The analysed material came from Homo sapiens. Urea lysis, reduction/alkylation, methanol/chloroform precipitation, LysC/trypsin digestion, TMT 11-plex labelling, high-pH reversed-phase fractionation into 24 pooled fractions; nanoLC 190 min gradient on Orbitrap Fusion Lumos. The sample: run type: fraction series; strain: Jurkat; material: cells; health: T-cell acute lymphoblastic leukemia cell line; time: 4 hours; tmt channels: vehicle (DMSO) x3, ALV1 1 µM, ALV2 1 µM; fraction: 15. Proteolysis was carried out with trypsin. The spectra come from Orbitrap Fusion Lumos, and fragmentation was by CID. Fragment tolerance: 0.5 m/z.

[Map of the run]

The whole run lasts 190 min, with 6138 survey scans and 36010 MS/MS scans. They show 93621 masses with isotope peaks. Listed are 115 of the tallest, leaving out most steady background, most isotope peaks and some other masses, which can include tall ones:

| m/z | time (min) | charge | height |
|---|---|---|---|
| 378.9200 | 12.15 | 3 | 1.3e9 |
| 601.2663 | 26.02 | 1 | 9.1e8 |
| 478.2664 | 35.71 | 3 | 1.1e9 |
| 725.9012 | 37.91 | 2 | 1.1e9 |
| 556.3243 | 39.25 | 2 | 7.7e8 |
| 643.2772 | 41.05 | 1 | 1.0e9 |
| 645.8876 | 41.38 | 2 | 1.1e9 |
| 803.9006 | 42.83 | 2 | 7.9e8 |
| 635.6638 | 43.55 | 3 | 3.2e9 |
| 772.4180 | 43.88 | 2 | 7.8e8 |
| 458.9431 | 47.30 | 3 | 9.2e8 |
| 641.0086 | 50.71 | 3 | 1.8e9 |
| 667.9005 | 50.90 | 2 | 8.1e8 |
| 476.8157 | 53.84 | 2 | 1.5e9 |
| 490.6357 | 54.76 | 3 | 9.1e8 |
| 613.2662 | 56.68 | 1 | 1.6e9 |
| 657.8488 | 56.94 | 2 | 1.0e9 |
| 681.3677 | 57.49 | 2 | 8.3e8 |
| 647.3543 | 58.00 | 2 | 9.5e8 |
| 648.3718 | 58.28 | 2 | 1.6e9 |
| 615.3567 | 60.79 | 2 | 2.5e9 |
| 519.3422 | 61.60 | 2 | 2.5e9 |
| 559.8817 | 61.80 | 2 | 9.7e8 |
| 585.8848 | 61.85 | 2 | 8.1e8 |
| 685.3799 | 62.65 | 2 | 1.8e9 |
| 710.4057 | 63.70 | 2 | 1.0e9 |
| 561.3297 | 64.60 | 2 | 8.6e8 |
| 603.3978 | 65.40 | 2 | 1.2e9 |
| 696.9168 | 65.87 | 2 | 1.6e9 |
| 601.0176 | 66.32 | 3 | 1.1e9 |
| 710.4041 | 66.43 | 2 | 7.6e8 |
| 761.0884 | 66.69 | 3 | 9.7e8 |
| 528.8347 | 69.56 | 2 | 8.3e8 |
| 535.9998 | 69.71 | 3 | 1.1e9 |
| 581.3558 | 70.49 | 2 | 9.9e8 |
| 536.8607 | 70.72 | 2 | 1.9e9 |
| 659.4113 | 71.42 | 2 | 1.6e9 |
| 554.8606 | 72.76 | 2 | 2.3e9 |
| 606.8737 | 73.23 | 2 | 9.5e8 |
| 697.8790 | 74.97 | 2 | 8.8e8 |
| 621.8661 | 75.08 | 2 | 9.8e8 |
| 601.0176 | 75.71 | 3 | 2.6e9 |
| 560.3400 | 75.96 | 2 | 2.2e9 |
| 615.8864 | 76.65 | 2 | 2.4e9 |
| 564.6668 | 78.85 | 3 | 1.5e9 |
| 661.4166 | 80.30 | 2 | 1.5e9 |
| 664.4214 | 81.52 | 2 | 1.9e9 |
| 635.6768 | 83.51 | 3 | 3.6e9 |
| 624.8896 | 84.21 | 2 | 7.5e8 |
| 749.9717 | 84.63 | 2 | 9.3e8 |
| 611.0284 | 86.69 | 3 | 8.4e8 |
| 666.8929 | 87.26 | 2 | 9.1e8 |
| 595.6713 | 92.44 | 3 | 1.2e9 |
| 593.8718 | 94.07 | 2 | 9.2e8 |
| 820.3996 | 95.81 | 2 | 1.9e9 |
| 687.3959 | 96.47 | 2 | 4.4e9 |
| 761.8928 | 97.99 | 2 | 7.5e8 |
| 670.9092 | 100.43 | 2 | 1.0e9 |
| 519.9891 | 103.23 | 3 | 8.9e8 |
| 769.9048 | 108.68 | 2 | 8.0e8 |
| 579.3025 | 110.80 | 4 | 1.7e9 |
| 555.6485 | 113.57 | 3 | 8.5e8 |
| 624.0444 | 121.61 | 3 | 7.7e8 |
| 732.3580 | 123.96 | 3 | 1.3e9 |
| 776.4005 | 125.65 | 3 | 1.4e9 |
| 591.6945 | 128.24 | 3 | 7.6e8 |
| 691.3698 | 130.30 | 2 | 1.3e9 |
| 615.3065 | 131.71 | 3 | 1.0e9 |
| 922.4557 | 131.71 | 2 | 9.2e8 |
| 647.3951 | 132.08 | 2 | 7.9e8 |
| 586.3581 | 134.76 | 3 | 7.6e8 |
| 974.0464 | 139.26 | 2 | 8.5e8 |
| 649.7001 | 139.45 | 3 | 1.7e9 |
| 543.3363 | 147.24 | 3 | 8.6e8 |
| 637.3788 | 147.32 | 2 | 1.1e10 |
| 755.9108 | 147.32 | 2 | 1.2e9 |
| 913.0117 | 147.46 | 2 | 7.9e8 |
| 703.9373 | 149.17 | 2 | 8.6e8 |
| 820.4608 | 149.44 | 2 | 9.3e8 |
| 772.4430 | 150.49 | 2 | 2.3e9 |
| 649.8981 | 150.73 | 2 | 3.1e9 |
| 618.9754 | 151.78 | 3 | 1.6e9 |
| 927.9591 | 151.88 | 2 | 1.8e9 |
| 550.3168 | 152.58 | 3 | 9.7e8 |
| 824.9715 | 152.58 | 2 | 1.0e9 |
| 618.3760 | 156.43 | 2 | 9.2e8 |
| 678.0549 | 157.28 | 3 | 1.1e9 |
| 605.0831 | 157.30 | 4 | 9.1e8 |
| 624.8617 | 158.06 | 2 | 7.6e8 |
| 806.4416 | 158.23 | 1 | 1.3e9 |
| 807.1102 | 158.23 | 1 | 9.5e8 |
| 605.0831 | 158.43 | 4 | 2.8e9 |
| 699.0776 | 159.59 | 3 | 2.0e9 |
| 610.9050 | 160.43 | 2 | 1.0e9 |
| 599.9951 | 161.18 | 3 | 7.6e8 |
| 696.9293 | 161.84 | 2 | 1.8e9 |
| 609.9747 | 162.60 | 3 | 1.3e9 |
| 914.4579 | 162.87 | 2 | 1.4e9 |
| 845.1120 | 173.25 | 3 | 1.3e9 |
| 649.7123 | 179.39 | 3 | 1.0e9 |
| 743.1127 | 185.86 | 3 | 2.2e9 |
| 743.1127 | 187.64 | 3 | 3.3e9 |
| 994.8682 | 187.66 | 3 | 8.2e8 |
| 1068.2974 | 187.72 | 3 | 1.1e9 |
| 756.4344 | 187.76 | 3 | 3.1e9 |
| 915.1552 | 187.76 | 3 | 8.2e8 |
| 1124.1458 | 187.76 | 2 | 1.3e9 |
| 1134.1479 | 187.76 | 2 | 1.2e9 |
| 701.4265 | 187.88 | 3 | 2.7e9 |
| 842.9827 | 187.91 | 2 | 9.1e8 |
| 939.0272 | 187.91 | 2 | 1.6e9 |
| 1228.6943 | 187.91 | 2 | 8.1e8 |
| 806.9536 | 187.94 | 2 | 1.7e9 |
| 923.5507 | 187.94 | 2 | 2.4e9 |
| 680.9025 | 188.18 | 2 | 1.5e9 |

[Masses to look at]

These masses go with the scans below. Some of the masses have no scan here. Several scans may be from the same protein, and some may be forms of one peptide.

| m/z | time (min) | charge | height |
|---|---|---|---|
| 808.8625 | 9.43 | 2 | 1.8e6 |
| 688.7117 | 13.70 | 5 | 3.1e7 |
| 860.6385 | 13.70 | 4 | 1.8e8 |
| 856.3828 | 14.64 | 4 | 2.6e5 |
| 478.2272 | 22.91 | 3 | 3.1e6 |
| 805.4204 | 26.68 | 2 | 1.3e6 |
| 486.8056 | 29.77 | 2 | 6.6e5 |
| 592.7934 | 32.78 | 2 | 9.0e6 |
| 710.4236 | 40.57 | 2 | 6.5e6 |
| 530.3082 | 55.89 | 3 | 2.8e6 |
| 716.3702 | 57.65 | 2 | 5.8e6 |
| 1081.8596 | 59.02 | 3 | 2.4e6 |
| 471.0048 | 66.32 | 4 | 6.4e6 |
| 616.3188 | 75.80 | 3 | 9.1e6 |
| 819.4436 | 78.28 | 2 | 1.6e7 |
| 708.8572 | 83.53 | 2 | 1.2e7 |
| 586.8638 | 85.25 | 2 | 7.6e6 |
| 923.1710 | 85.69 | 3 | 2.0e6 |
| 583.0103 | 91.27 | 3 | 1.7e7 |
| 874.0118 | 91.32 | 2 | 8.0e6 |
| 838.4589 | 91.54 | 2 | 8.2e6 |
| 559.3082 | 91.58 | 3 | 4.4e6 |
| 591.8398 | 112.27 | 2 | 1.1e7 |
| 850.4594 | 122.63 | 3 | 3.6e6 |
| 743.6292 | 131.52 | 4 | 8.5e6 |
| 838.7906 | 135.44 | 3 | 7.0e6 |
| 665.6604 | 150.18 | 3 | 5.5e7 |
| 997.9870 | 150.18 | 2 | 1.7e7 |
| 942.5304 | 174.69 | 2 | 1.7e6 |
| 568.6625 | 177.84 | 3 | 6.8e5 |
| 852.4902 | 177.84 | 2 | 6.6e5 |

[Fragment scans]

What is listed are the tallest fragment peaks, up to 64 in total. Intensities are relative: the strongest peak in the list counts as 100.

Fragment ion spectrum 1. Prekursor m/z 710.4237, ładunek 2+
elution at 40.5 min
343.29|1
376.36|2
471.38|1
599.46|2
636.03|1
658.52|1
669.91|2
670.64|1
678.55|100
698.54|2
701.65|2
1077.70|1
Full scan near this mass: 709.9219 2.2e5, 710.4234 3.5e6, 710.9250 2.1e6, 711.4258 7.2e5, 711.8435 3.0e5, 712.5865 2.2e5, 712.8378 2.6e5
Candidate: [TMT6plex]-LQQVM[Oxidation]QAK[TMT6plex]
Confidence: 0.90
Alternatives: none
Assigned peaks: b1 = 343.29; y1 = 376.36; b2 = 471.38; b3 = 599.46; b4 = 698.54; p-H2O++ = 701.65

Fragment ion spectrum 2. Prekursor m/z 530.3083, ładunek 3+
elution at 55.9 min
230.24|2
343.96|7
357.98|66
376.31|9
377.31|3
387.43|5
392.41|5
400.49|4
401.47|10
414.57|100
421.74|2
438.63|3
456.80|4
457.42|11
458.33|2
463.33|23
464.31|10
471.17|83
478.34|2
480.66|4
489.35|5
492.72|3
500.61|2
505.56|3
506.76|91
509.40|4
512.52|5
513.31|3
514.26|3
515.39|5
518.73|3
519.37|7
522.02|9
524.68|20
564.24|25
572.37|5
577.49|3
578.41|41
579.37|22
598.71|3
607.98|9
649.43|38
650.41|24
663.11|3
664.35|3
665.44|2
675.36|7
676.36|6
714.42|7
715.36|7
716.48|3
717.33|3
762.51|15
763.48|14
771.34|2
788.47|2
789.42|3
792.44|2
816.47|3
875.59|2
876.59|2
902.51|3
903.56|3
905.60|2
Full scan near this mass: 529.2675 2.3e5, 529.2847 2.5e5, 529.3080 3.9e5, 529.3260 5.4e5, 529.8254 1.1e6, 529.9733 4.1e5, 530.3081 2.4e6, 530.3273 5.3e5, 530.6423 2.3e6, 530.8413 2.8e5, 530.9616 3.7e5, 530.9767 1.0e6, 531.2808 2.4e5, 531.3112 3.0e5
Candidate: [TMT6plex]-YSPHLLAN[Deamidated]SK[TMT6plex]
Confidence: 0.99
Alternatives: none
Assigned peaks: b4++ = 357.98; y1 = 376.31; y1 iso1 = 377.31; b5++ = 414.57; y2 = 463.33; y2 iso1 = 464.31; b6++ = 471.17; y7++ or b7++ = 506.76; p-H2O+++ = 524.68; b8++ = 564.24; b3 = 577.49; y3 = 578.41; y4 = 649.43; b4 = 714.42; y5 = 762.51; y6 = 875.59

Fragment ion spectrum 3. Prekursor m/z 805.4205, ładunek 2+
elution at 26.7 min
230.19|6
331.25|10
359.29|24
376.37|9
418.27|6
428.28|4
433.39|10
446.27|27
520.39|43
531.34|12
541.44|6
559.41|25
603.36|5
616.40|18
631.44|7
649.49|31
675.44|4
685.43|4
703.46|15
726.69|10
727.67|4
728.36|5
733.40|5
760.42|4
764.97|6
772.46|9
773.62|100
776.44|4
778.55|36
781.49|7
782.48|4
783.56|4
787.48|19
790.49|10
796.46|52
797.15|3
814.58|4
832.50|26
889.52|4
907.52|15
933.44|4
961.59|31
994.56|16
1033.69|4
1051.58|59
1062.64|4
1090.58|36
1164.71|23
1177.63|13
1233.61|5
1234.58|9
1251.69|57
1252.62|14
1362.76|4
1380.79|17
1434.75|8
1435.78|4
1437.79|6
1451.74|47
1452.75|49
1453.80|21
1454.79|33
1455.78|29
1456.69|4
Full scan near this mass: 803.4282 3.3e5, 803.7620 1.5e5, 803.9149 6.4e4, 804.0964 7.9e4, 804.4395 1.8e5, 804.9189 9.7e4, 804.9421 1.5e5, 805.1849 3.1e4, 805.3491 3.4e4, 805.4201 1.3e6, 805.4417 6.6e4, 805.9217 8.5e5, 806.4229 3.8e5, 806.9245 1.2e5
Candidate: [TMT6plex]-ESLGSEEESGK[TMT6plex]
Confidence: 0.99
Alternatives: none
Assigned peaks: a1 = 331.25; b1 = 359.29; y1 = 376.37; a2 = 418.27; b2-H2O = 428.28; y2 = 433.39; b2 = 446.27; y3 = 520.39; a3 = 531.34; b3-H2O = 541.44; b3 = 559.41; b4 = 616.40; y4-H2O = 631.44; y4 = 649.49; a5 = 675.44; b5-H2O = 685.43; b5 = 703.46; y5-H2O = 760.42; y5 = 778.55; p-H2O++ = 796.46; b6-H2O = 814.58; b6 = 832.50; y6-H2O = 889.52; y6 = 907.52; a7 = 933.44; b7 = 961.59; y7 = 994.56; y8-H2O = 1033.69; y8 = 1051.58; a8 = 1062.64; b8 = 1090.58; y9 = 1164.71; b9 = 1177.63; y10-H2O = 1233.61; b10 = 1234.58; y10 = 1251.69; y10 iso1 = 1252.62

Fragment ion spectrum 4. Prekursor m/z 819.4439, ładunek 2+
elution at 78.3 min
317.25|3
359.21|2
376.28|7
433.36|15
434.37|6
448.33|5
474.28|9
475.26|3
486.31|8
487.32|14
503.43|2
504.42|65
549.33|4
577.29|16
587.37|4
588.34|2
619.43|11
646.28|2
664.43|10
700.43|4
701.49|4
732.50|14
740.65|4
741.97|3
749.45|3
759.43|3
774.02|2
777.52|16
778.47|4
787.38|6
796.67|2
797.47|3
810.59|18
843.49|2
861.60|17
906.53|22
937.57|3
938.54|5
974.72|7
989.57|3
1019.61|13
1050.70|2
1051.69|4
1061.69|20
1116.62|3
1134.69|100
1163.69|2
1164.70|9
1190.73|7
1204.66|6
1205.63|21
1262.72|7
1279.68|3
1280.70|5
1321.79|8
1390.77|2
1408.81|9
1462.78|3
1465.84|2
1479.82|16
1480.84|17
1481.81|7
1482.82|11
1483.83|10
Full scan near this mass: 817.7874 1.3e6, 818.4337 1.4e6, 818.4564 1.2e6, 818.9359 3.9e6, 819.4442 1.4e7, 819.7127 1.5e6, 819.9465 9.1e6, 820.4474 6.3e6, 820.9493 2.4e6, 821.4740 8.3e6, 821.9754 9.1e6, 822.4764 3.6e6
Candidate: [TMT6plex]-SMESIEIDQK[TMT6plex]
Confidence: 0.99
Alternatives: none
Assigned peaks: b1 = 317.25; y1 = 376.28; b2 = 448.33; y2-H2O = 486.31; y2-NH3 = 487.32; y2 = 504.42; a3 = 549.33; b3 = 577.29; y3 = 619.43; b4 = 664.43; y4 = 732.50; a5 = 749.45; b5-H2O = 759.43; b5 = 777.52; b5 iso1 = 778.47; p-H2O++ = 810.59; y5-H2O = 843.49; y5 = 861.60; b6 = 906.53; y6 = 974.72; b7 = 1019.61; y7 = 1061.69; b8-H2O = 1116.62; b8 = 1134.69; y8 = 1190.73; b9 = 1262.72; y9 = 1321.79

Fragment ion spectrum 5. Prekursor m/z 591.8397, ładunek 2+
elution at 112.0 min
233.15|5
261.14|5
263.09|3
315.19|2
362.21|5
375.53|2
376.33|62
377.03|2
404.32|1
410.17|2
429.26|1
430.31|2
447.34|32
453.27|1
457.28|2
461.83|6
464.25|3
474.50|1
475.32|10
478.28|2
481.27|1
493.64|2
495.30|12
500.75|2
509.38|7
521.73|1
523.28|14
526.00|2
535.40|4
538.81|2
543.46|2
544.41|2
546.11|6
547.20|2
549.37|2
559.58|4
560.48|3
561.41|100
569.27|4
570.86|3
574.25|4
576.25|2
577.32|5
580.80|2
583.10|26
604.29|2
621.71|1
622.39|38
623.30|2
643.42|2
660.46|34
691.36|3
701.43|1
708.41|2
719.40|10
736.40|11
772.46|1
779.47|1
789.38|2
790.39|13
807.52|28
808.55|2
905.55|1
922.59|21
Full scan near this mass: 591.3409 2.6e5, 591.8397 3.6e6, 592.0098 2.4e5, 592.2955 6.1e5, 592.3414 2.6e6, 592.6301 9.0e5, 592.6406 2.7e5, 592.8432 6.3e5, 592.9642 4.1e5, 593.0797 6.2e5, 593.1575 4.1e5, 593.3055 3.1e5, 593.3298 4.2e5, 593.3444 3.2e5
Candidate: LFDFVNAK[TMT6plex]
Confidence: 0.99
Alternatives: none
Assigned peaks: a2 = 233.15; b2 = 261.14; y1 = 376.33; y2 = 447.34; y6++ = 461.83; a4 = 495.30; b4 = 523.28; y7++ = 535.40; y3-NH3 = 544.41; y3 = 561.41; p-H2O++ = 583.10; b5-H2O = 604.29; b5 = 622.39; b5 iso1 = 623.30; y4-NH3 = 643.42; y4 = 660.46; b6-NH3 = 719.40; b6 = 736.40; b7-NH3 = 790.39; y5 = 807.52; y5 iso1 = 808.55; y6 = 922.59

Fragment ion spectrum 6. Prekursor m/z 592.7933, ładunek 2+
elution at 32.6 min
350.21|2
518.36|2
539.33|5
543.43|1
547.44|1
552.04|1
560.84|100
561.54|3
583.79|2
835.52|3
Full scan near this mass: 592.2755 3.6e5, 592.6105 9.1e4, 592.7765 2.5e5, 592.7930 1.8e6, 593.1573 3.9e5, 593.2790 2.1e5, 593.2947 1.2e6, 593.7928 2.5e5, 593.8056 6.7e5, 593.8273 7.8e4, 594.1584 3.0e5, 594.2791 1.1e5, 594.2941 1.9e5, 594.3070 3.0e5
Candidate: [TMT6plex]-SILC[Carbamidomethyl]C[Carbamidomethyl]M[Oxidation]R
Confidence: 0.60
Alternatives: none
Assigned peaks: b3 = 543.43; p-H2O++ = 583.79; a5 = 835.52

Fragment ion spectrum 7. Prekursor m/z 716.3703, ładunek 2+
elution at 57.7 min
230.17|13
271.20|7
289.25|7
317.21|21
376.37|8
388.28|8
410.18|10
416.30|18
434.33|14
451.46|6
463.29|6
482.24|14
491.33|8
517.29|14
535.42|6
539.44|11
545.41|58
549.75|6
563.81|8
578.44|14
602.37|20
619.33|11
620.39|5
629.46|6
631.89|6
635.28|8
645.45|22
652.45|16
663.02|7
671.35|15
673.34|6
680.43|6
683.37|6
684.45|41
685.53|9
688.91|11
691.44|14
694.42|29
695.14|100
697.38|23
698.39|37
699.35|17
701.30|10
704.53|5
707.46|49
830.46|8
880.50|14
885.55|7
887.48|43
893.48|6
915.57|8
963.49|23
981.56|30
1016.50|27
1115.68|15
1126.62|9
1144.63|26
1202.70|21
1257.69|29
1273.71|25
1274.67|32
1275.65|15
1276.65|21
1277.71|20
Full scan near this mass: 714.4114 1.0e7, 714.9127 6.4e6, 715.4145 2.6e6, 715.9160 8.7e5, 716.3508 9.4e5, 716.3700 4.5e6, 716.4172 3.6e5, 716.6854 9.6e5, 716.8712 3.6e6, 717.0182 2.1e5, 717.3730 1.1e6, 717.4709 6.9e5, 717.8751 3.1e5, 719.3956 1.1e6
Candidate: [TMT6plex]-SVEGDYTYLR
Confidence: 0.99
Alternatives: none
Assigned peaks: y2-NH3 = 271.20; a1 = 289.25; b1 = 317.21; a2 = 388.28; b2 = 416.30; y3-NH3 = 434.33; y3 = 451.46; a3 = 517.29; y4-NH3 = 535.42; b3 = 545.41; b4 = 602.37; y5-H2O = 697.38; y5-NH3 = 698.39; y5-NH3 iso1 = 699.35; p-H2O++ = 707.46; y6 = 830.46; b6 = 880.50; y7 = 887.48; b7-H2O = 963.49; b7 = 981.56; y8 = 1016.50; y9 = 1115.68; b8-H2O = 1126.62; b8 = 1144.63; b9 = 1257.69

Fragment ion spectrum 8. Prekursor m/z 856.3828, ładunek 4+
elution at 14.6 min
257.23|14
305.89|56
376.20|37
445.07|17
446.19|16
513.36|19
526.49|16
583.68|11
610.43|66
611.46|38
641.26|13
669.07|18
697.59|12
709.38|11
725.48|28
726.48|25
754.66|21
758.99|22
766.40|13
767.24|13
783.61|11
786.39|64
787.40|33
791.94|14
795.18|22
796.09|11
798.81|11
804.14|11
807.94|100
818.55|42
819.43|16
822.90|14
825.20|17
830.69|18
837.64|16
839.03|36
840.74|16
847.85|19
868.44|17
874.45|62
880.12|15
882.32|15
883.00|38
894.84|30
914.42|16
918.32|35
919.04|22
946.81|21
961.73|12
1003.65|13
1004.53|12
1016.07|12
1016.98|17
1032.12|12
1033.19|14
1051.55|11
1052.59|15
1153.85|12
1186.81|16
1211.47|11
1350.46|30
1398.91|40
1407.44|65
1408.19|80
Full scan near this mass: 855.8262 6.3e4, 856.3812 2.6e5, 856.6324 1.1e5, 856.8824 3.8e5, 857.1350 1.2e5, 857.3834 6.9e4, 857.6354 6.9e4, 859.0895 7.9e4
Candidate: [TMT6plex]-TDN[Ammonia-loss]AGDQHGGGGGGGGGAGAAGGGGGGENYDDPHK[TMT6plex]
Confidence: 0.70
Alternatives: none
Assigned peaks: y2++ = 257.23; y3++ = 305.89; y1 = 376.20; y2 = 513.36; b8++ = 526.49; y3 = 610.43; b13++ = 669.07; b14++ = 697.59; y11++ or y23-H2O+++ = 709.38; y4 = 725.48; y13++ or y26-H2O+++ = 766.40; b6 = 786.39; b6 iso1 = 787.40; y14++ = 795.18; b18++ = 818.55; b20++ = 882.32; y17++ = 894.84; b7 = 914.42; y30+++ or b21++ = 918.32; b24++ or y6 = 1003.65; b25++ = 1032.12; b8 or b26-H2O++ = 1051.55; b28++ = 1153.85; y27++ = 1186.81; b32++ = 1407.44

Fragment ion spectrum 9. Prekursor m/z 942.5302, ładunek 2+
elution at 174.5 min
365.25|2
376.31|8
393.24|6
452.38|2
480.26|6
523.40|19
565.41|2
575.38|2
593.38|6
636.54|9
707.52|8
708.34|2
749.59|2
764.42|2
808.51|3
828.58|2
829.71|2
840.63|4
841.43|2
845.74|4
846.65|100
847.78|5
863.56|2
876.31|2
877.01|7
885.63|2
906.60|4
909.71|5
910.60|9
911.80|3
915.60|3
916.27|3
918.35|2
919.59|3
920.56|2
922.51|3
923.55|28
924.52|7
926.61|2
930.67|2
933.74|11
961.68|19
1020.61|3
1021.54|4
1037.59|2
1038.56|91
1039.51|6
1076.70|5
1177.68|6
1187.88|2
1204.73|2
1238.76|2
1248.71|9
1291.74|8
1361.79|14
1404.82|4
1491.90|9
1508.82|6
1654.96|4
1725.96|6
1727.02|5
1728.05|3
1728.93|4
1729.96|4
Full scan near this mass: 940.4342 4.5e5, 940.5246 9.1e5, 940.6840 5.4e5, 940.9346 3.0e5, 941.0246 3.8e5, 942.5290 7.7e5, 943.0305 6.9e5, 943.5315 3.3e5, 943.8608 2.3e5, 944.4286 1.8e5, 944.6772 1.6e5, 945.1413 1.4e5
Candidate: [TMT6plex]-YSLNTDDPLIFK[TMT6plex]
Confidence: 0.99
Alternatives: none
Assigned peaks: y1 = 376.31; b1 = 393.24; a2 = 452.38; b2 = 480.26; y2 = 523.40; a3 = 565.41; b3-H2O = 575.38; b3 = 593.38; y3 = 636.54; b4 = 707.52; b4 iso1 = 708.34; y4 = 749.59; b5 = 808.51; y5-H2O = 828.58; y5 = 846.65; y5 iso1 = 847.78; b6-NH3 = 906.60; b6 = 923.55; b6 iso1 = 924.52; p-H2O++ = 933.74; y6 = 961.68; b7-H2O = 1020.61; b7-NH3 = 1021.54; b7 = 1038.56; b7 iso1 = 1039.51; y7 = 1076.70; y8 = 1177.68; b9 = 1248.71; y9 = 1291.74; b10 = 1361.79; y10 = 1404.82; y11 = 1491.90; b11 = 1508.82

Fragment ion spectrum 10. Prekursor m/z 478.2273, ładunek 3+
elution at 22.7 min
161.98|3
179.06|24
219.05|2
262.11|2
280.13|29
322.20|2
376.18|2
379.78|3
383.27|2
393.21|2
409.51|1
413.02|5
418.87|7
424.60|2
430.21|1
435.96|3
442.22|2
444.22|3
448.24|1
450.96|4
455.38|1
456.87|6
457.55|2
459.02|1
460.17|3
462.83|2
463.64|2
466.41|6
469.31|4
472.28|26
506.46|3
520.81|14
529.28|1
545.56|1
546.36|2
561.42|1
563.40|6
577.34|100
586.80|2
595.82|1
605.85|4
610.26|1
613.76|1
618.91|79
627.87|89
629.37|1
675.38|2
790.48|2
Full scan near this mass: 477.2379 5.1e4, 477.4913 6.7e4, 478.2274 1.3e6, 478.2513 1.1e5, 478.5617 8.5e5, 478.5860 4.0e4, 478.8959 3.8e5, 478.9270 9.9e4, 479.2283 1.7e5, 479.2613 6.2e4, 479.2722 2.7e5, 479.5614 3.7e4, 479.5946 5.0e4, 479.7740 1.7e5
Candidate: [TMT6plex]-NHM[Oxidation]HFGAITC[Carbamidomethyl]
Confidence: 0.98
Alternatives: none
Assigned peaks: y1 = 179.06; y2 = 280.13; b4++ = 383.27; y3 = 393.21; p-H2O+++ = 472.28; b7++ = 520.81; b8++ = 577.34; b9-H2O++ = 618.91; b9++ = 627.87

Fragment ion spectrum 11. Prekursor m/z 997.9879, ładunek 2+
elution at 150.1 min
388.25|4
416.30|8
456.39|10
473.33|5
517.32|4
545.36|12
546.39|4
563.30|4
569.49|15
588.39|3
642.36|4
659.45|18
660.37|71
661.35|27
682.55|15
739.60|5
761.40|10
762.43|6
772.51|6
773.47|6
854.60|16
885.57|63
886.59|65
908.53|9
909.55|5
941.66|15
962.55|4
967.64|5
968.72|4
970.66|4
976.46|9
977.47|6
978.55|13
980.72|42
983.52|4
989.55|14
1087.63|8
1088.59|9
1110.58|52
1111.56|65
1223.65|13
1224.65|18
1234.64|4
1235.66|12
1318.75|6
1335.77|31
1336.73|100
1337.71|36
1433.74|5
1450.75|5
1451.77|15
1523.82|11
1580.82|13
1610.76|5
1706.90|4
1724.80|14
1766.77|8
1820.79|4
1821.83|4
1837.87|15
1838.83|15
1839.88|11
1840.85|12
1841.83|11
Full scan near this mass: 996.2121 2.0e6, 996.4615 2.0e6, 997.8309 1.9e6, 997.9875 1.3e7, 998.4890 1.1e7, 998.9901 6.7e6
Candidate: [TMT6plex]-GEEDTFSDLIWSNPR
Confidence: 0.99
Alternatives: none
Assigned peaks: a2 = 388.25; b2 = 416.30; y4-NH3 = 456.39; y4 = 473.33; a3 = 517.32; b3 = 545.36; b3 iso1 = 546.39; y5 = 659.45; b4 = 660.37; b4 iso1 = 661.35; b5 = 761.40; b5 iso1 = 762.43; y6 = 772.51; y7 = 885.57; b6 = 908.53; b6 iso1 = 909.55; b7-NH3 = 978.55; y8-NH3 = 983.52; y9 = 1087.63; b8 = 1110.58; b9 = 1223.65; y10 = 1234.64; y11 = 1335.77; b10 = 1336.73; b10 iso1 = 1337.71; y12-NH3 = 1433.74; y12 = 1450.75; b13-NH3 = 1706.90; b14 = 1820.79; b14 iso1 = 1821.83

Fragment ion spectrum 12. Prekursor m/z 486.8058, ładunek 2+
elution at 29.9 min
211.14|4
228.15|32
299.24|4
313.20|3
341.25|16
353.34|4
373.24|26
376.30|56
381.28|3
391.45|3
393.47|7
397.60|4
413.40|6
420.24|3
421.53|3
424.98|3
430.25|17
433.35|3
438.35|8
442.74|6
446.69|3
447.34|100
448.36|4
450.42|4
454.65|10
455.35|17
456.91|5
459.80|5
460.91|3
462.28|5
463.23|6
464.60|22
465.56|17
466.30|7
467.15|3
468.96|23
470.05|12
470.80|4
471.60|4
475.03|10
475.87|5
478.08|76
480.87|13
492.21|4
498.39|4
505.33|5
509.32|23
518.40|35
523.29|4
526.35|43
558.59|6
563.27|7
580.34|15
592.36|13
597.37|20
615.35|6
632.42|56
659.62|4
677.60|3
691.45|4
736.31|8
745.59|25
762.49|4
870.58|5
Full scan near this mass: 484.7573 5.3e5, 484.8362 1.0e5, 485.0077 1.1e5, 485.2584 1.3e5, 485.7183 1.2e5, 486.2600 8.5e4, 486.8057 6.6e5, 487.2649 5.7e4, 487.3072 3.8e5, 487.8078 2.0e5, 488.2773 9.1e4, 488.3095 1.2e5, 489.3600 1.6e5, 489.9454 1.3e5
Candidate: LNINAAK[TMT6plex]
Confidence: 0.99
Alternatives: none
Assigned peaks: b2-NH3 = 211.14; b2 = 228.15; a3 = 313.20; b3 = 341.25; y5++ = 373.24; y1 = 376.30; y6++ or y2-NH3 = 430.25; b4-NH3 = 438.35; y2 = 447.34; y2 iso1 = 448.36; b4 = 455.35; p-H2O++ = 478.08; b5-NH3 = 509.32; y3 = 518.40; b5 = 526.35; b6-NH3 = 580.34; b6 = 597.37; y4-NH3 = 615.35; y4 = 632.42; y5 = 745.59

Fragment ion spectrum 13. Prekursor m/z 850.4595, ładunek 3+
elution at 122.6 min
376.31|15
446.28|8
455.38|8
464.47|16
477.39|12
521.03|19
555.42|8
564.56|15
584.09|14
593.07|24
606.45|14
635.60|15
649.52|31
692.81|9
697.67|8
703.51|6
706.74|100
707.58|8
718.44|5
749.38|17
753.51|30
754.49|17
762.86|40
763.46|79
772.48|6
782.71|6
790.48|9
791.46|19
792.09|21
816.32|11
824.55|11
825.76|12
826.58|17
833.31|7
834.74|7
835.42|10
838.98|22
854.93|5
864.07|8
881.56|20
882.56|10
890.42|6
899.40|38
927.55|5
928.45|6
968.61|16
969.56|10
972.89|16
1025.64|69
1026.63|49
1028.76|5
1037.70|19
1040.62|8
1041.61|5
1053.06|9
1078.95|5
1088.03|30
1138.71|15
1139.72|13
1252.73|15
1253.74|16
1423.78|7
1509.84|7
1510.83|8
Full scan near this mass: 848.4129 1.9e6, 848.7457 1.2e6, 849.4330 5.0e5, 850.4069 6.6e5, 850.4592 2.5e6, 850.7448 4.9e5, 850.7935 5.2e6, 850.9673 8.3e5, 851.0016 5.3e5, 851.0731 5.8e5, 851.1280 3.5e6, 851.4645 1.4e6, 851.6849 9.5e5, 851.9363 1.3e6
Candidate: [TMT6plex]-TDASVSHLSGLNIGSGAFETK[TMT6plex]
Confidence: 0.99
Alternatives: none
Assigned peaks: y1 = 376.31; b2 = 446.28; b7++ = 464.47; y2 = 477.39; b8++ = 521.03; b9++ = 564.56; b10-H2O++ = 584.09; b10++ = 593.07; y3 = 606.45; b11++ = 649.52; b12-H2O++ = 697.67; b5 = 703.51; b12++ = 706.74; y4 = 753.51; y4 iso1 = 754.49; b13++ = 762.86; b6-H2O = 772.48; b14-H2O++ = 782.71; b6 = 790.48; b14++ = 791.46; y5 = 824.55; b15++ = 835.42; y6 = 881.56; y6 iso1 = 882.56; b17++ = 899.40; b7 = 927.55; y7 = 968.61; y7 iso1 = 969.56; b18++ = 972.89; y8 = 1025.64; y8 iso1 = 1026.63; b8 = 1040.62; b8 iso1 = 1041.61; y19++ = 1053.06; b20++ = 1088.03; y9 = 1138.71; y9 iso1 = 1139.72; y10 = 1252.73; y13 = 1509.84; y13 iso1 = 1510.83

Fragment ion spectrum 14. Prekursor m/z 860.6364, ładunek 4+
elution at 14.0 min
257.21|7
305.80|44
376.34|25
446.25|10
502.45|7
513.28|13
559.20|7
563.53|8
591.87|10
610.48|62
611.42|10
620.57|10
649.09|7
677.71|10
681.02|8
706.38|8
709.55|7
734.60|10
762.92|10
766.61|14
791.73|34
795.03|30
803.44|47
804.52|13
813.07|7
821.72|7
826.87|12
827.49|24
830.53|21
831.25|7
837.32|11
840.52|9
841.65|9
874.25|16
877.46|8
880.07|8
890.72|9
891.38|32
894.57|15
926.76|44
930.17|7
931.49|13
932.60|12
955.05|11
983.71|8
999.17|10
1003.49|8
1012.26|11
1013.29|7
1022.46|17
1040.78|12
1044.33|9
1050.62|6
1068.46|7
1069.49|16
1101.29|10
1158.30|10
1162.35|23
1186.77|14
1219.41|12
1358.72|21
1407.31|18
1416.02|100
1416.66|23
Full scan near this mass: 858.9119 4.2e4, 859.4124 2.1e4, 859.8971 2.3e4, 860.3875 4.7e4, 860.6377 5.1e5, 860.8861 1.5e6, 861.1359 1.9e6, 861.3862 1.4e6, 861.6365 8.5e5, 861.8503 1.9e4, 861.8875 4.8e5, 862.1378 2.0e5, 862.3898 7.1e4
Candidate: [TMT6plex]-TDNAGDQHGGGGGGGGGAGAAGGGGGGENYDDPHK[TMT6plex]
Confidence: 0.99
Alternatives: none
Assigned peaks: y2++ = 257.21; y3++ = 305.80; y1 = 376.34; b2 = 446.25; y6++ = 502.45; y2 = 513.28; y7++ = 559.20; b9++ = 563.53; b10++ = 591.87; y3 = 610.48; y3 iso1 = 611.42; b11++ or y18+++ = 620.57; b12++ = 649.09; y21+++ or b13++ = 677.71; y10++ = 681.02; b15++ or y24+++ = 734.60; b16++ = 762.92; y13++ or y26-H2O+++ = 766.61; b17++ or y27+++ = 791.73; y14++ = 795.03; b6 = 803.44; b6 iso1 = 804.52; b18++ = 826.87; y15++ = 830.53; y28+++ = 837.32; y5 = 840.52; y29+++ = 880.07; b20++ = 891.38; y17++ = 894.57; b21++ = 926.76; y18++ = 930.17; b7 = 931.49; b22++ = 955.05; b23++ = 983.71; y33+++ = 999.17; y6 = 1003.49; b24++ = 1012.26; b34+++ = 1022.46; b25++ = 1040.78; y22++ = 1044.33; b8-H2O = 1050.62; b8 = 1068.46; y24++ = 1101.29; y26++ = 1158.30; b28++ = 1162.35; y27++ = 1186.77; b29++ = 1219.41; b32++ = 1416.02

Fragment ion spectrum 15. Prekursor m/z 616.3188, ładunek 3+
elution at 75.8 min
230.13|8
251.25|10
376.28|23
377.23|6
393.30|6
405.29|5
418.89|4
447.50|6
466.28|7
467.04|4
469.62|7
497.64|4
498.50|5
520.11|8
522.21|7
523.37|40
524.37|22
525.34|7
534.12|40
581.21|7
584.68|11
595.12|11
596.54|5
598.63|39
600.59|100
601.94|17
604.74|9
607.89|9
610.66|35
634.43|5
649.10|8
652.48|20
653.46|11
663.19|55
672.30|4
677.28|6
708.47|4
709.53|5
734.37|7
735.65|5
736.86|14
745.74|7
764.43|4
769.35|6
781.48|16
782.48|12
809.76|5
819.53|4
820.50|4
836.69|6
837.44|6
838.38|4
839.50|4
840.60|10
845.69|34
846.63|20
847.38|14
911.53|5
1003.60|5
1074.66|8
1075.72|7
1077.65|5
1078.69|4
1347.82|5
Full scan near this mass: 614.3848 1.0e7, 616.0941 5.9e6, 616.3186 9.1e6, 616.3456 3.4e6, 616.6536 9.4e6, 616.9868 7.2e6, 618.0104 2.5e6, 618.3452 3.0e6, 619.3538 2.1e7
Candidate: [TMT6plex]-RDMGFTEEEFK[TMT6plex]
Confidence: 0.99
Alternatives: none
Assigned peaks: b2++ = 251.25; y1 = 376.28; y1 iso1 = 377.23; b5++ = 418.89; y2 = 523.37; b7++ = 534.12; b8++ = 598.63; p-H2O+++ = 610.66; y3-H2O = 634.43; y3 = 652.48; y3 iso1 = 653.46; b9++ = 663.19; b4-NH3 = 672.30; y4-NH3 = 764.43; y4 = 781.48

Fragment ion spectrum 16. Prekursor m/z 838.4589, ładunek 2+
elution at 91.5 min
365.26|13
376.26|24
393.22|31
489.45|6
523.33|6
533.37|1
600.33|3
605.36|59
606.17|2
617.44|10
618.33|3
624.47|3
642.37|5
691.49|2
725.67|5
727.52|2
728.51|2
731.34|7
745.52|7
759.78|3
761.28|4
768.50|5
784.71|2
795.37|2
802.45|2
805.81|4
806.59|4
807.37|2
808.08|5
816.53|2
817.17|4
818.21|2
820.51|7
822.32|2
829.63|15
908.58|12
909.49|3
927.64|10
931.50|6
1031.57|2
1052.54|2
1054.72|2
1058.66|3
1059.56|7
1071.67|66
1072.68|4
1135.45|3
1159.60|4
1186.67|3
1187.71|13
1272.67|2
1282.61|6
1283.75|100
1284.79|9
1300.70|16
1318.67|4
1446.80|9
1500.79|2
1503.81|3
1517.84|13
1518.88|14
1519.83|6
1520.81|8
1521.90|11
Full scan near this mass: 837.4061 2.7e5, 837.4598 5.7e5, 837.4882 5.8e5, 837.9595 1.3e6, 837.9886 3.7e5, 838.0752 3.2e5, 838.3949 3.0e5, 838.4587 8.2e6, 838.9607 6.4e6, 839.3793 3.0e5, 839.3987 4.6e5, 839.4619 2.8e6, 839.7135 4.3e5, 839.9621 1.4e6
Candidate: [TMT6plex]-YPDYYQQIK[TMT6plex]
Confidence: 0.99
Alternatives: none
Assigned peaks: a1 = 365.26; y1 = 376.26; b1 = 393.22; y2 = 489.45; y3-NH3 = 600.33; b3 = 605.36; b3 iso1 = 606.17; y3 = 617.44; y3 iso1 = 618.33; y8++ = 642.37; y4-H2O = 727.52; y4-NH3 = 728.51; y4 = 745.52; b4 = 768.50; p-H2O++ = 829.63; y5 = 908.58; y5 iso1 = 909.49; b5 = 931.50; b6 = 1059.56; y6 = 1071.67; y6 iso1 = 1072.68; a7 = 1159.60; y7 = 1186.67; b7 = 1187.71; b8-H2O = 1282.61; y8 = 1283.75; y8 iso1 = 1284.79; b8 = 1300.70

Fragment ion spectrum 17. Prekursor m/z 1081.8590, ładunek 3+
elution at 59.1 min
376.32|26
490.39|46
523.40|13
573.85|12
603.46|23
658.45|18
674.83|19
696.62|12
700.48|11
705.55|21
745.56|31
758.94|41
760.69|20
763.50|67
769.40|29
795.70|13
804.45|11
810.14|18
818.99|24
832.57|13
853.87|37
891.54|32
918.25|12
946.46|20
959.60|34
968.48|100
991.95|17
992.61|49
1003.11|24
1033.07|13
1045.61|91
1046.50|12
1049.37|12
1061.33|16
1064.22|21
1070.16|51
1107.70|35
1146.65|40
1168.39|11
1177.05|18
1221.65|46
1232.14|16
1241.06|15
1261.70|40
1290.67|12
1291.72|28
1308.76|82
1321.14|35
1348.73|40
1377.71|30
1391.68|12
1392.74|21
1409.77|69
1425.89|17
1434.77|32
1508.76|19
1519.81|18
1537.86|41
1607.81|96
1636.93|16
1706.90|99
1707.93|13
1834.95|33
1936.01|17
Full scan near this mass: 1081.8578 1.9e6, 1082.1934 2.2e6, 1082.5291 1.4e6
Candidate: [TMT6plex]-QTAQSSNVTDSC[Carbamidomethyl]VVQTSNDTQC[Carbamidomethyl]LNK[TMT6plex]
Confidence: 0.98
Alternatives: none
Assigned peaks: y1 = 376.32; y2 = 490.39; b8++ = 523.40; b9++ = 573.85; y3 = 603.46; b4 = 658.45; y10++ = 705.55; b5 = 745.56; y4 = 763.50; y11++ = 769.40; b13-H2O++ = 795.70; b13++ = 804.45; y12-H2O++ = 810.14; y12++ = 818.99; b6 = 832.57; b14++ = 853.87; y5 = 891.54; b15++ = 918.25; b7 = 946.46; b16-H2O++ = 959.60; b16++ = 968.48; y15++ = 991.95; y6 = 992.61; b17-H2O++ = 1003.11; b8 = 1045.61; b8 iso1 = 1046.50; y16++ = 1049.37; y7 = 1107.70; b9 = 1146.65; b20-H2O++ = 1168.39; b20++ = 1177.05; y8 = 1221.65; b21-H2O++ = 1232.14; b21++ or y20-H2O++ = 1241.06; b10 = 1261.70; y9-H2O = 1290.67; y9-NH3 = 1291.72; y9 = 1308.76; b22++ = 1321.14; b11 = 1348.73; b23++ = 1377.71; y10-H2O = 1391.68; y10-NH3 = 1392.74; y10 = 1409.77; b24-H2O++ = 1425.89; b24++ = 1434.77; b12 = 1508.76; y11-H2O = 1519.81; y11 = 1537.86; b13 = 1607.81; y12 = 1636.93; b14 = 1706.90; b14 iso1 = 1707.93; b15 = 1834.95; b16 = 1936.01

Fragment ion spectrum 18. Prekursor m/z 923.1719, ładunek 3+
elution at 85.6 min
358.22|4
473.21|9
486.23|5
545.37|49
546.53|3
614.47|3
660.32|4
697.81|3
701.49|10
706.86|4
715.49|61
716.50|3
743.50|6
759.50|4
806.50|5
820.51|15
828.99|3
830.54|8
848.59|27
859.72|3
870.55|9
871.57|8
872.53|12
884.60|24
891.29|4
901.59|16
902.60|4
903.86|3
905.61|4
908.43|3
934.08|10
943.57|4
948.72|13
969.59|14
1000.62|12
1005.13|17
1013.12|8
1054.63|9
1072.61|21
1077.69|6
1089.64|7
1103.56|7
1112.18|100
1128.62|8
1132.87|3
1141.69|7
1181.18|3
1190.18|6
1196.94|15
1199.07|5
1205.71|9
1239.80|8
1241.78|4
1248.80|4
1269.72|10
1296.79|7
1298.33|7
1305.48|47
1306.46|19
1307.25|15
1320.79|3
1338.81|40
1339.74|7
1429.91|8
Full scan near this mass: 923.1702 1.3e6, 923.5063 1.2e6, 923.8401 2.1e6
Candidate: [TMT6plex]-QQQEEAEK[TMT6plex]PLQVAAVDSSVPR
Confidence: 0.99
Alternatives: none
Assigned peaks: b1 = 358.22; b2 = 486.23; y5 = 545.37; y5 iso1 = 546.53; b3 = 614.47; y6 = 660.32; b8++ or a4 = 715.49; b4 = 743.50; y7 = 759.50; b10++ = 820.51; y8 = 830.54; y14++ = 848.59; b5 = 872.53; b11++ = 884.60; y9 = 901.59; y9 iso1 = 902.60; b12++ = 934.08; b6 = 943.57; y16++ = 948.72; b13++ = 969.59; y10 = 1000.62; b14++ = 1005.13; y17++ = 1013.12; b15++ or b7-H2O = 1054.63; b7 = 1072.61; y18++ = 1077.69; b16++ = 1112.18; y11 = 1128.62; y19++ = 1141.69; b18-H2O++ = 1190.18; y20-H2O++ = 1196.94; y20++ = 1205.71; b19-H2O++ = 1239.80; y12 = 1241.78; b19++ = 1248.80; y13-H2O = 1320.79; y13 = 1338.81; y13 iso1 = 1339.74; b8 = 1429.91

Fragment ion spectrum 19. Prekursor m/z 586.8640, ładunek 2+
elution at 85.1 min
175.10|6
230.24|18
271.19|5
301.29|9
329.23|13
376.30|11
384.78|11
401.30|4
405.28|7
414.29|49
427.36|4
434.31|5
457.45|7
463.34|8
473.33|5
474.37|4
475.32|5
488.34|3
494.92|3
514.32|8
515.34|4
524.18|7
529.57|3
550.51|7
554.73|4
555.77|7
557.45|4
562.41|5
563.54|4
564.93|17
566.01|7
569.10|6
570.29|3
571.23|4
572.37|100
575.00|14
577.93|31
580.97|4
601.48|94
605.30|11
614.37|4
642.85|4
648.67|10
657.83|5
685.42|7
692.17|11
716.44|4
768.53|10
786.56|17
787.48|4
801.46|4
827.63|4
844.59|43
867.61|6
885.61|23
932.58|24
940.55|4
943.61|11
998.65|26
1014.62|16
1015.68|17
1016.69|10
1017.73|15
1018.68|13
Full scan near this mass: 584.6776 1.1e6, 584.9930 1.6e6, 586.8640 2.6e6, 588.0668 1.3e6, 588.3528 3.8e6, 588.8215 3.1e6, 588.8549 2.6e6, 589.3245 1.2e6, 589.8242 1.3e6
Candidate: [TMT6plex]-VGADITVLR
Confidence: 0.99
Alternatives: none
Assigned peaks: y1 = 175.10; y2-NH3 = 271.19; a1 = 301.29; b1 = 329.23; b3 = 457.45; y4 = 488.34; b4 = 572.37; p-H2O++ = 577.93; y5 = 601.48; b5 = 685.42; y6 = 716.44; b6-H2O = 768.53; b6 = 786.56; y8 = 844.59; b7-H2O = 867.61; b7 = 885.61; b8 = 998.65

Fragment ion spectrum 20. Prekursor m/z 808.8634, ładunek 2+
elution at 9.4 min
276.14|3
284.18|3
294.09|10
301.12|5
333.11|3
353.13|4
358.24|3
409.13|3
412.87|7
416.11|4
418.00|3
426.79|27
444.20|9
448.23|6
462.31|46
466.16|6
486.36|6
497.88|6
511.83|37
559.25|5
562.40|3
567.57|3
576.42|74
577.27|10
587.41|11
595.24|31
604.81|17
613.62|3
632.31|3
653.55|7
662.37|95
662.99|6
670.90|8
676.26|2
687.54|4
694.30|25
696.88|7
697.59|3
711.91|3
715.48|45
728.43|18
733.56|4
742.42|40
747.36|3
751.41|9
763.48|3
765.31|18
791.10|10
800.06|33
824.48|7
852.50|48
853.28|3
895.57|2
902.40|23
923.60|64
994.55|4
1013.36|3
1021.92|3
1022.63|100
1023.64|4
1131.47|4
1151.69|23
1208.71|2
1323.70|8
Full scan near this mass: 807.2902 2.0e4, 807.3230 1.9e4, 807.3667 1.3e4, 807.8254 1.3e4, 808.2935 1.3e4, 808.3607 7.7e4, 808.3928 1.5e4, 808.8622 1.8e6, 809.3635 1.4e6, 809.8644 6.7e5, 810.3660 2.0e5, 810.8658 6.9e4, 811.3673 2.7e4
Candidate: [TMT6plex]-QQTQHAVEGDC[Carbamidomethyl]D
Confidence: 0.99
Alternatives: none
Assigned peaks: y2-H2O = 276.14; y2 = 294.09; b1 = 358.24; y3 = 409.13; y4-H2O = 448.23; b6++ = 462.31; y4 = 466.16; b2 = 486.36; b7++ = 511.83; b8++ = 576.42; b3 = 587.41; y5 = 595.24; b9++ = 604.81; b10++ = 662.37; y6-H2O = 676.26; a4 = 687.54; y6 = 694.30; b4-H2O = 697.59; b4 = 715.48; b11++ = 742.42; y7-H2O = 747.36; y7 = 765.31; p-H2O++ = 800.06; a5 = 824.48; b5 = 852.50; a6 = 895.57; y8 = 902.40; b6 = 923.60; y9-NH3 = 1013.36; b7 = 1022.63; b7 iso1 = 1023.64; y10 = 1131.47; b8 = 1151.69; b9 = 1208.71; b10 = 1323.70

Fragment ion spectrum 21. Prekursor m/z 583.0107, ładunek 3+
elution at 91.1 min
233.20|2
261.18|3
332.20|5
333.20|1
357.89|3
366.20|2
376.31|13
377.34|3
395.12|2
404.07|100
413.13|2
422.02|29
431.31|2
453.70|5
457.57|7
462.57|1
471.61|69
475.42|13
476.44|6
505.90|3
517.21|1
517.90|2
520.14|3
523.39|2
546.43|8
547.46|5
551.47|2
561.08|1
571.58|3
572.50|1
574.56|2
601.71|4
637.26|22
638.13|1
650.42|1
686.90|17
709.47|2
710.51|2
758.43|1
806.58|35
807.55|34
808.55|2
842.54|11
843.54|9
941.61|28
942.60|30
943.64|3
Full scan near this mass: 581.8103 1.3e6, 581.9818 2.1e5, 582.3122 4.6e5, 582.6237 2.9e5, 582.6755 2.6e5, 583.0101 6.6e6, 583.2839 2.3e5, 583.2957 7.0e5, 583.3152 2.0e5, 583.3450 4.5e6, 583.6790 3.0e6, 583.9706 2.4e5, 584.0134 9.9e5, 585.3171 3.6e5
Candidate: [TMT6plex]-LQDQQVPYAVK[TMT6plex]
Confidence: 0.99
Alternatives: none
Assigned peaks: y1 = 376.31; y1 iso1 = 377.34; y5++ = 404.07; b5++ = 422.02; b6++ = 471.61; y2 = 475.42; y2 iso1 = 476.44; y3 = 546.43; b9++ = 637.26; y4 = 709.47; y5 = 806.58; b5 = 842.54; b6 = 941.61

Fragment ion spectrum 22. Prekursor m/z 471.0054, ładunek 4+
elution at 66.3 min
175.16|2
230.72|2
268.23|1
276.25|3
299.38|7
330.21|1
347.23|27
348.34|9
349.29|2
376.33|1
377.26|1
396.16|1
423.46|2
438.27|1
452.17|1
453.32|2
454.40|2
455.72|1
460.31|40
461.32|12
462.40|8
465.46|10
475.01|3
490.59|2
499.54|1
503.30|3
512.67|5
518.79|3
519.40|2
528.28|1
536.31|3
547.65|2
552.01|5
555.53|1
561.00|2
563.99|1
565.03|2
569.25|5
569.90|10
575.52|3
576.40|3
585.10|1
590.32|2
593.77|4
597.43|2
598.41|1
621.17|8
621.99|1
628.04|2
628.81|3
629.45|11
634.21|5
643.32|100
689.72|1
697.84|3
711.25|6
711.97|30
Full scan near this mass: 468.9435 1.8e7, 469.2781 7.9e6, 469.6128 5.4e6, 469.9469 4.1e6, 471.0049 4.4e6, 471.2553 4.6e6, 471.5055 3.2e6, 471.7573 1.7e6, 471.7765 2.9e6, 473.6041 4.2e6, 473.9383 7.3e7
Candidate: [TMT6plex]-FYRPNETFHLATR
Confidence: 0.99
Alternatives: none
Assigned peaks: y2 = 276.25; y3 = 347.23; b5++ = 454.40; y4 = 460.31; y4 iso1 = 461.32; b6++ = 518.79; b7++ = 569.25; y5 = 597.43; b8++ = 643.32

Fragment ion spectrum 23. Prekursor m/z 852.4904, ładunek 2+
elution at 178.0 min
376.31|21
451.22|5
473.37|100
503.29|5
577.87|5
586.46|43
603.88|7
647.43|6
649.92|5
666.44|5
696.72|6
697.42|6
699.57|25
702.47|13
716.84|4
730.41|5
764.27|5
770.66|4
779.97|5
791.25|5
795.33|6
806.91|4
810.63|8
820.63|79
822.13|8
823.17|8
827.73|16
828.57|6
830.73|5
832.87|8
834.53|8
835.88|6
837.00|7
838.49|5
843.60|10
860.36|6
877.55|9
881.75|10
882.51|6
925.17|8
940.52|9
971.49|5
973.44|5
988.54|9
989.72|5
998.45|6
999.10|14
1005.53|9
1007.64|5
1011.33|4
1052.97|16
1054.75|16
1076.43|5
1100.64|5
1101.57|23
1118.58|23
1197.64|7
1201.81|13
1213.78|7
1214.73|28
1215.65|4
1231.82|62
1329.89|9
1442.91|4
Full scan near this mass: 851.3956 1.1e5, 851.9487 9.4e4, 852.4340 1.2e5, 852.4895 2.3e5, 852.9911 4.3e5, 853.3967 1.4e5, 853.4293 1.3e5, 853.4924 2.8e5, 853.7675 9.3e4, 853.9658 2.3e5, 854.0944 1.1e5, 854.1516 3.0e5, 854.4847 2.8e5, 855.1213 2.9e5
Candidate: NM[Oxidation]LQFNLQILPK[TMT6plex]
Confidence: 0.99
Alternatives: none
Assigned peaks: y1 = 376.31; y2 = 473.37; b4 = 503.29; y3 = 586.46; y4 = 699.57; b6 = 764.27; y5-NH3 = 810.63; y5 = 827.73; y5 iso1 = 828.57; p-H2O++ = 843.60; b7-NH3 = 860.36; b7 = 877.55; b8-NH3 = 988.54; b8-NH3 iso1 = 989.72; b8 = 1005.53; y7 = 1054.75; b9-H2O = 1100.64; b9-NH3 = 1101.57; b9 = 1118.58; y8 = 1201.81; b10-H2O = 1213.78; b10-NH3 = 1214.73; b10-NH3 iso1 = 1215.65; b10 = 1231.82; y9 = 1329.89; y10 = 1442.91

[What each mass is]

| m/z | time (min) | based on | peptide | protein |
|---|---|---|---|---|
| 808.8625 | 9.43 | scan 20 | [TMT6plex]-QQTQHAVEGDC[Carbamidomethyl]D | AHSG of Bos taurus, a contaminant |
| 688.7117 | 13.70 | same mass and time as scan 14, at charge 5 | [TMT6plex]-TDNAGDQHGGGGGGGGGAGAAGGGGGGENYDDPHK[TMT6plex] | HNRNPL |
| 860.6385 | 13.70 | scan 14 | [TMT6plex]-TDNAGDQHGGGGGGGGGAGAAGGGGGGENYDDPHK[TMT6plex] | HNRNPL |
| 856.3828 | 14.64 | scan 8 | [TMT6plex]-TDN[Ammonia-loss]AGDQHGGGGGGGGGAGAAGGGGGGENYDDPHK[TMT6plex] (uncertain) | HNRNPL, if the peptide is right |
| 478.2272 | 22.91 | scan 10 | [TMT6plex]-NHM[Oxidation]HFGAITC[Carbamidomethyl] | SUPT16H |
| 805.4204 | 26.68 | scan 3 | [TMT6plex]-ESLGSEEESGK[TMT6plex] | SUPT16H |
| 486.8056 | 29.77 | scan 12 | LNINAAK[TMT6plex] | ADA |
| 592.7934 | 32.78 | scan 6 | [TMT6plex]-SILC[Carbamidomethyl]C[Carbamidomethyl]M[Oxidation]R (uncertain) | ADA, if the peptide is right |
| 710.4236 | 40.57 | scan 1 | [TMT6plex]-LQQVM[Oxidation]QAK[TMT6plex] | PBRM1 |
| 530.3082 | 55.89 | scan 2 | [TMT6plex]-YSPHLLAN[Deamidated]SK[TMT6plex] | ADA |
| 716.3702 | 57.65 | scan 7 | [TMT6plex]-SVEGDYTYLR | SUPT16H |
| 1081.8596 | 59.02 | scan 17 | [TMT6plex]-QTAQSSNVTDSC[Carbamidomethyl]VVQTSNDTQC[Carbamidomethyl]LNK[TMT6plex] | KIZ |
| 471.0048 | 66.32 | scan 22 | [TMT6plex]-FYRPNETFHLATR | PBRM1 |
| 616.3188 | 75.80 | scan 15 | [TMT6plex]-RDMGFTEEEFK[TMT6plex] | ADA |
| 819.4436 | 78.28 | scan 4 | [TMT6plex]-SMESIEIDQK[TMT6plex] | MAP2K7 |
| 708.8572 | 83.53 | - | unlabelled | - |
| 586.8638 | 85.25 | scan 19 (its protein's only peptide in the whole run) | [TMT6plex]-VGADITVLR | GTPBP2 (rests on one peptide) |
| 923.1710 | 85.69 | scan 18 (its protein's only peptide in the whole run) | [TMT6plex]-QQQEEAEK[TMT6plex]PLQVAAVDSSVPR | MYD88 (rests on one peptide) |
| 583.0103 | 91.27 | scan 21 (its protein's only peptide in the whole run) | [TMT6plex]-LQDQQVPYAVK[TMT6plex] | CHI3L2 (rests on one peptide) |
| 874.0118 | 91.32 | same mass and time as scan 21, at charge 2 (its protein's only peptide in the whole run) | [TMT6plex]-LQDQQVPYAVK[TMT6plex] | CHI3L2 (rests on one peptide) |
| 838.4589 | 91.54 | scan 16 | [TMT6plex]-YPDYYQQIK[TMT6plex] | PBRM1 |
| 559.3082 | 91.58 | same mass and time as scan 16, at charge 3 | [TMT6plex]-YPDYYQQIK[TMT6plex] | PBRM1 |
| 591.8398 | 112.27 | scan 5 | LFDFVNAK[TMT6plex] | SSRP1 |
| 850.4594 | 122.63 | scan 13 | [TMT6plex]-TDASVSHLSGLNIGSGAFETK[TMT6plex] | KIZ |
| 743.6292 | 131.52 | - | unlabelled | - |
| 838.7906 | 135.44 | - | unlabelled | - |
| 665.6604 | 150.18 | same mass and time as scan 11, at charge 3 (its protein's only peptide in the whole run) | [TMT6plex]-GEEDTFSDLIWSNPR | ANKLE2 (rests on one peptide) |
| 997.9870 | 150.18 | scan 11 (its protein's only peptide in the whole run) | [TMT6plex]-GEEDTFSDLIWSNPR | ANKLE2 (rests on one peptide) |
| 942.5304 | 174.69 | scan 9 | [TMT6plex]-YSLNTDDPLIFK[TMT6plex] | ADA |
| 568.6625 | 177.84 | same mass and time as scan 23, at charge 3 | NM[Oxidation]LQFNLQILPK[TMT6plex] | EIF3D |
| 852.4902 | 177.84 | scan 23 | NM[Oxidation]LQFNLQILPK[TMT6plex] | EIF3D |

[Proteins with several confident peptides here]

- Scans 1, 16 and 22: 3 peptides of Protein polybromo-1 (PBRM1, Q86U86). These scans cover residues 417-425, 476-483 and 998-1010 of its 1689 residues.
- Scans 2, 9, 12 and 15: 4 peptides of Adenosine deaminase (ADA, P00813). These scans cover residues 102-111, 290-301, 313-323 and 325-331 of its 363 residues. Scan 6 may belong here too.
- Scans 3, 7 and 10: 3 peptides of FACT complex subunit SPT16 (SUPT16H, Q9Y5B9). These scans cover residues 264-273, 560-569 and 978-988 of its 1047 residues.
- Scans 13 and 17: 2 peptides of Centrosomal protein kizuna (KIZ, Q2M2Z5). These scans cover residues 196-220 and 586-606 of its 673 residues.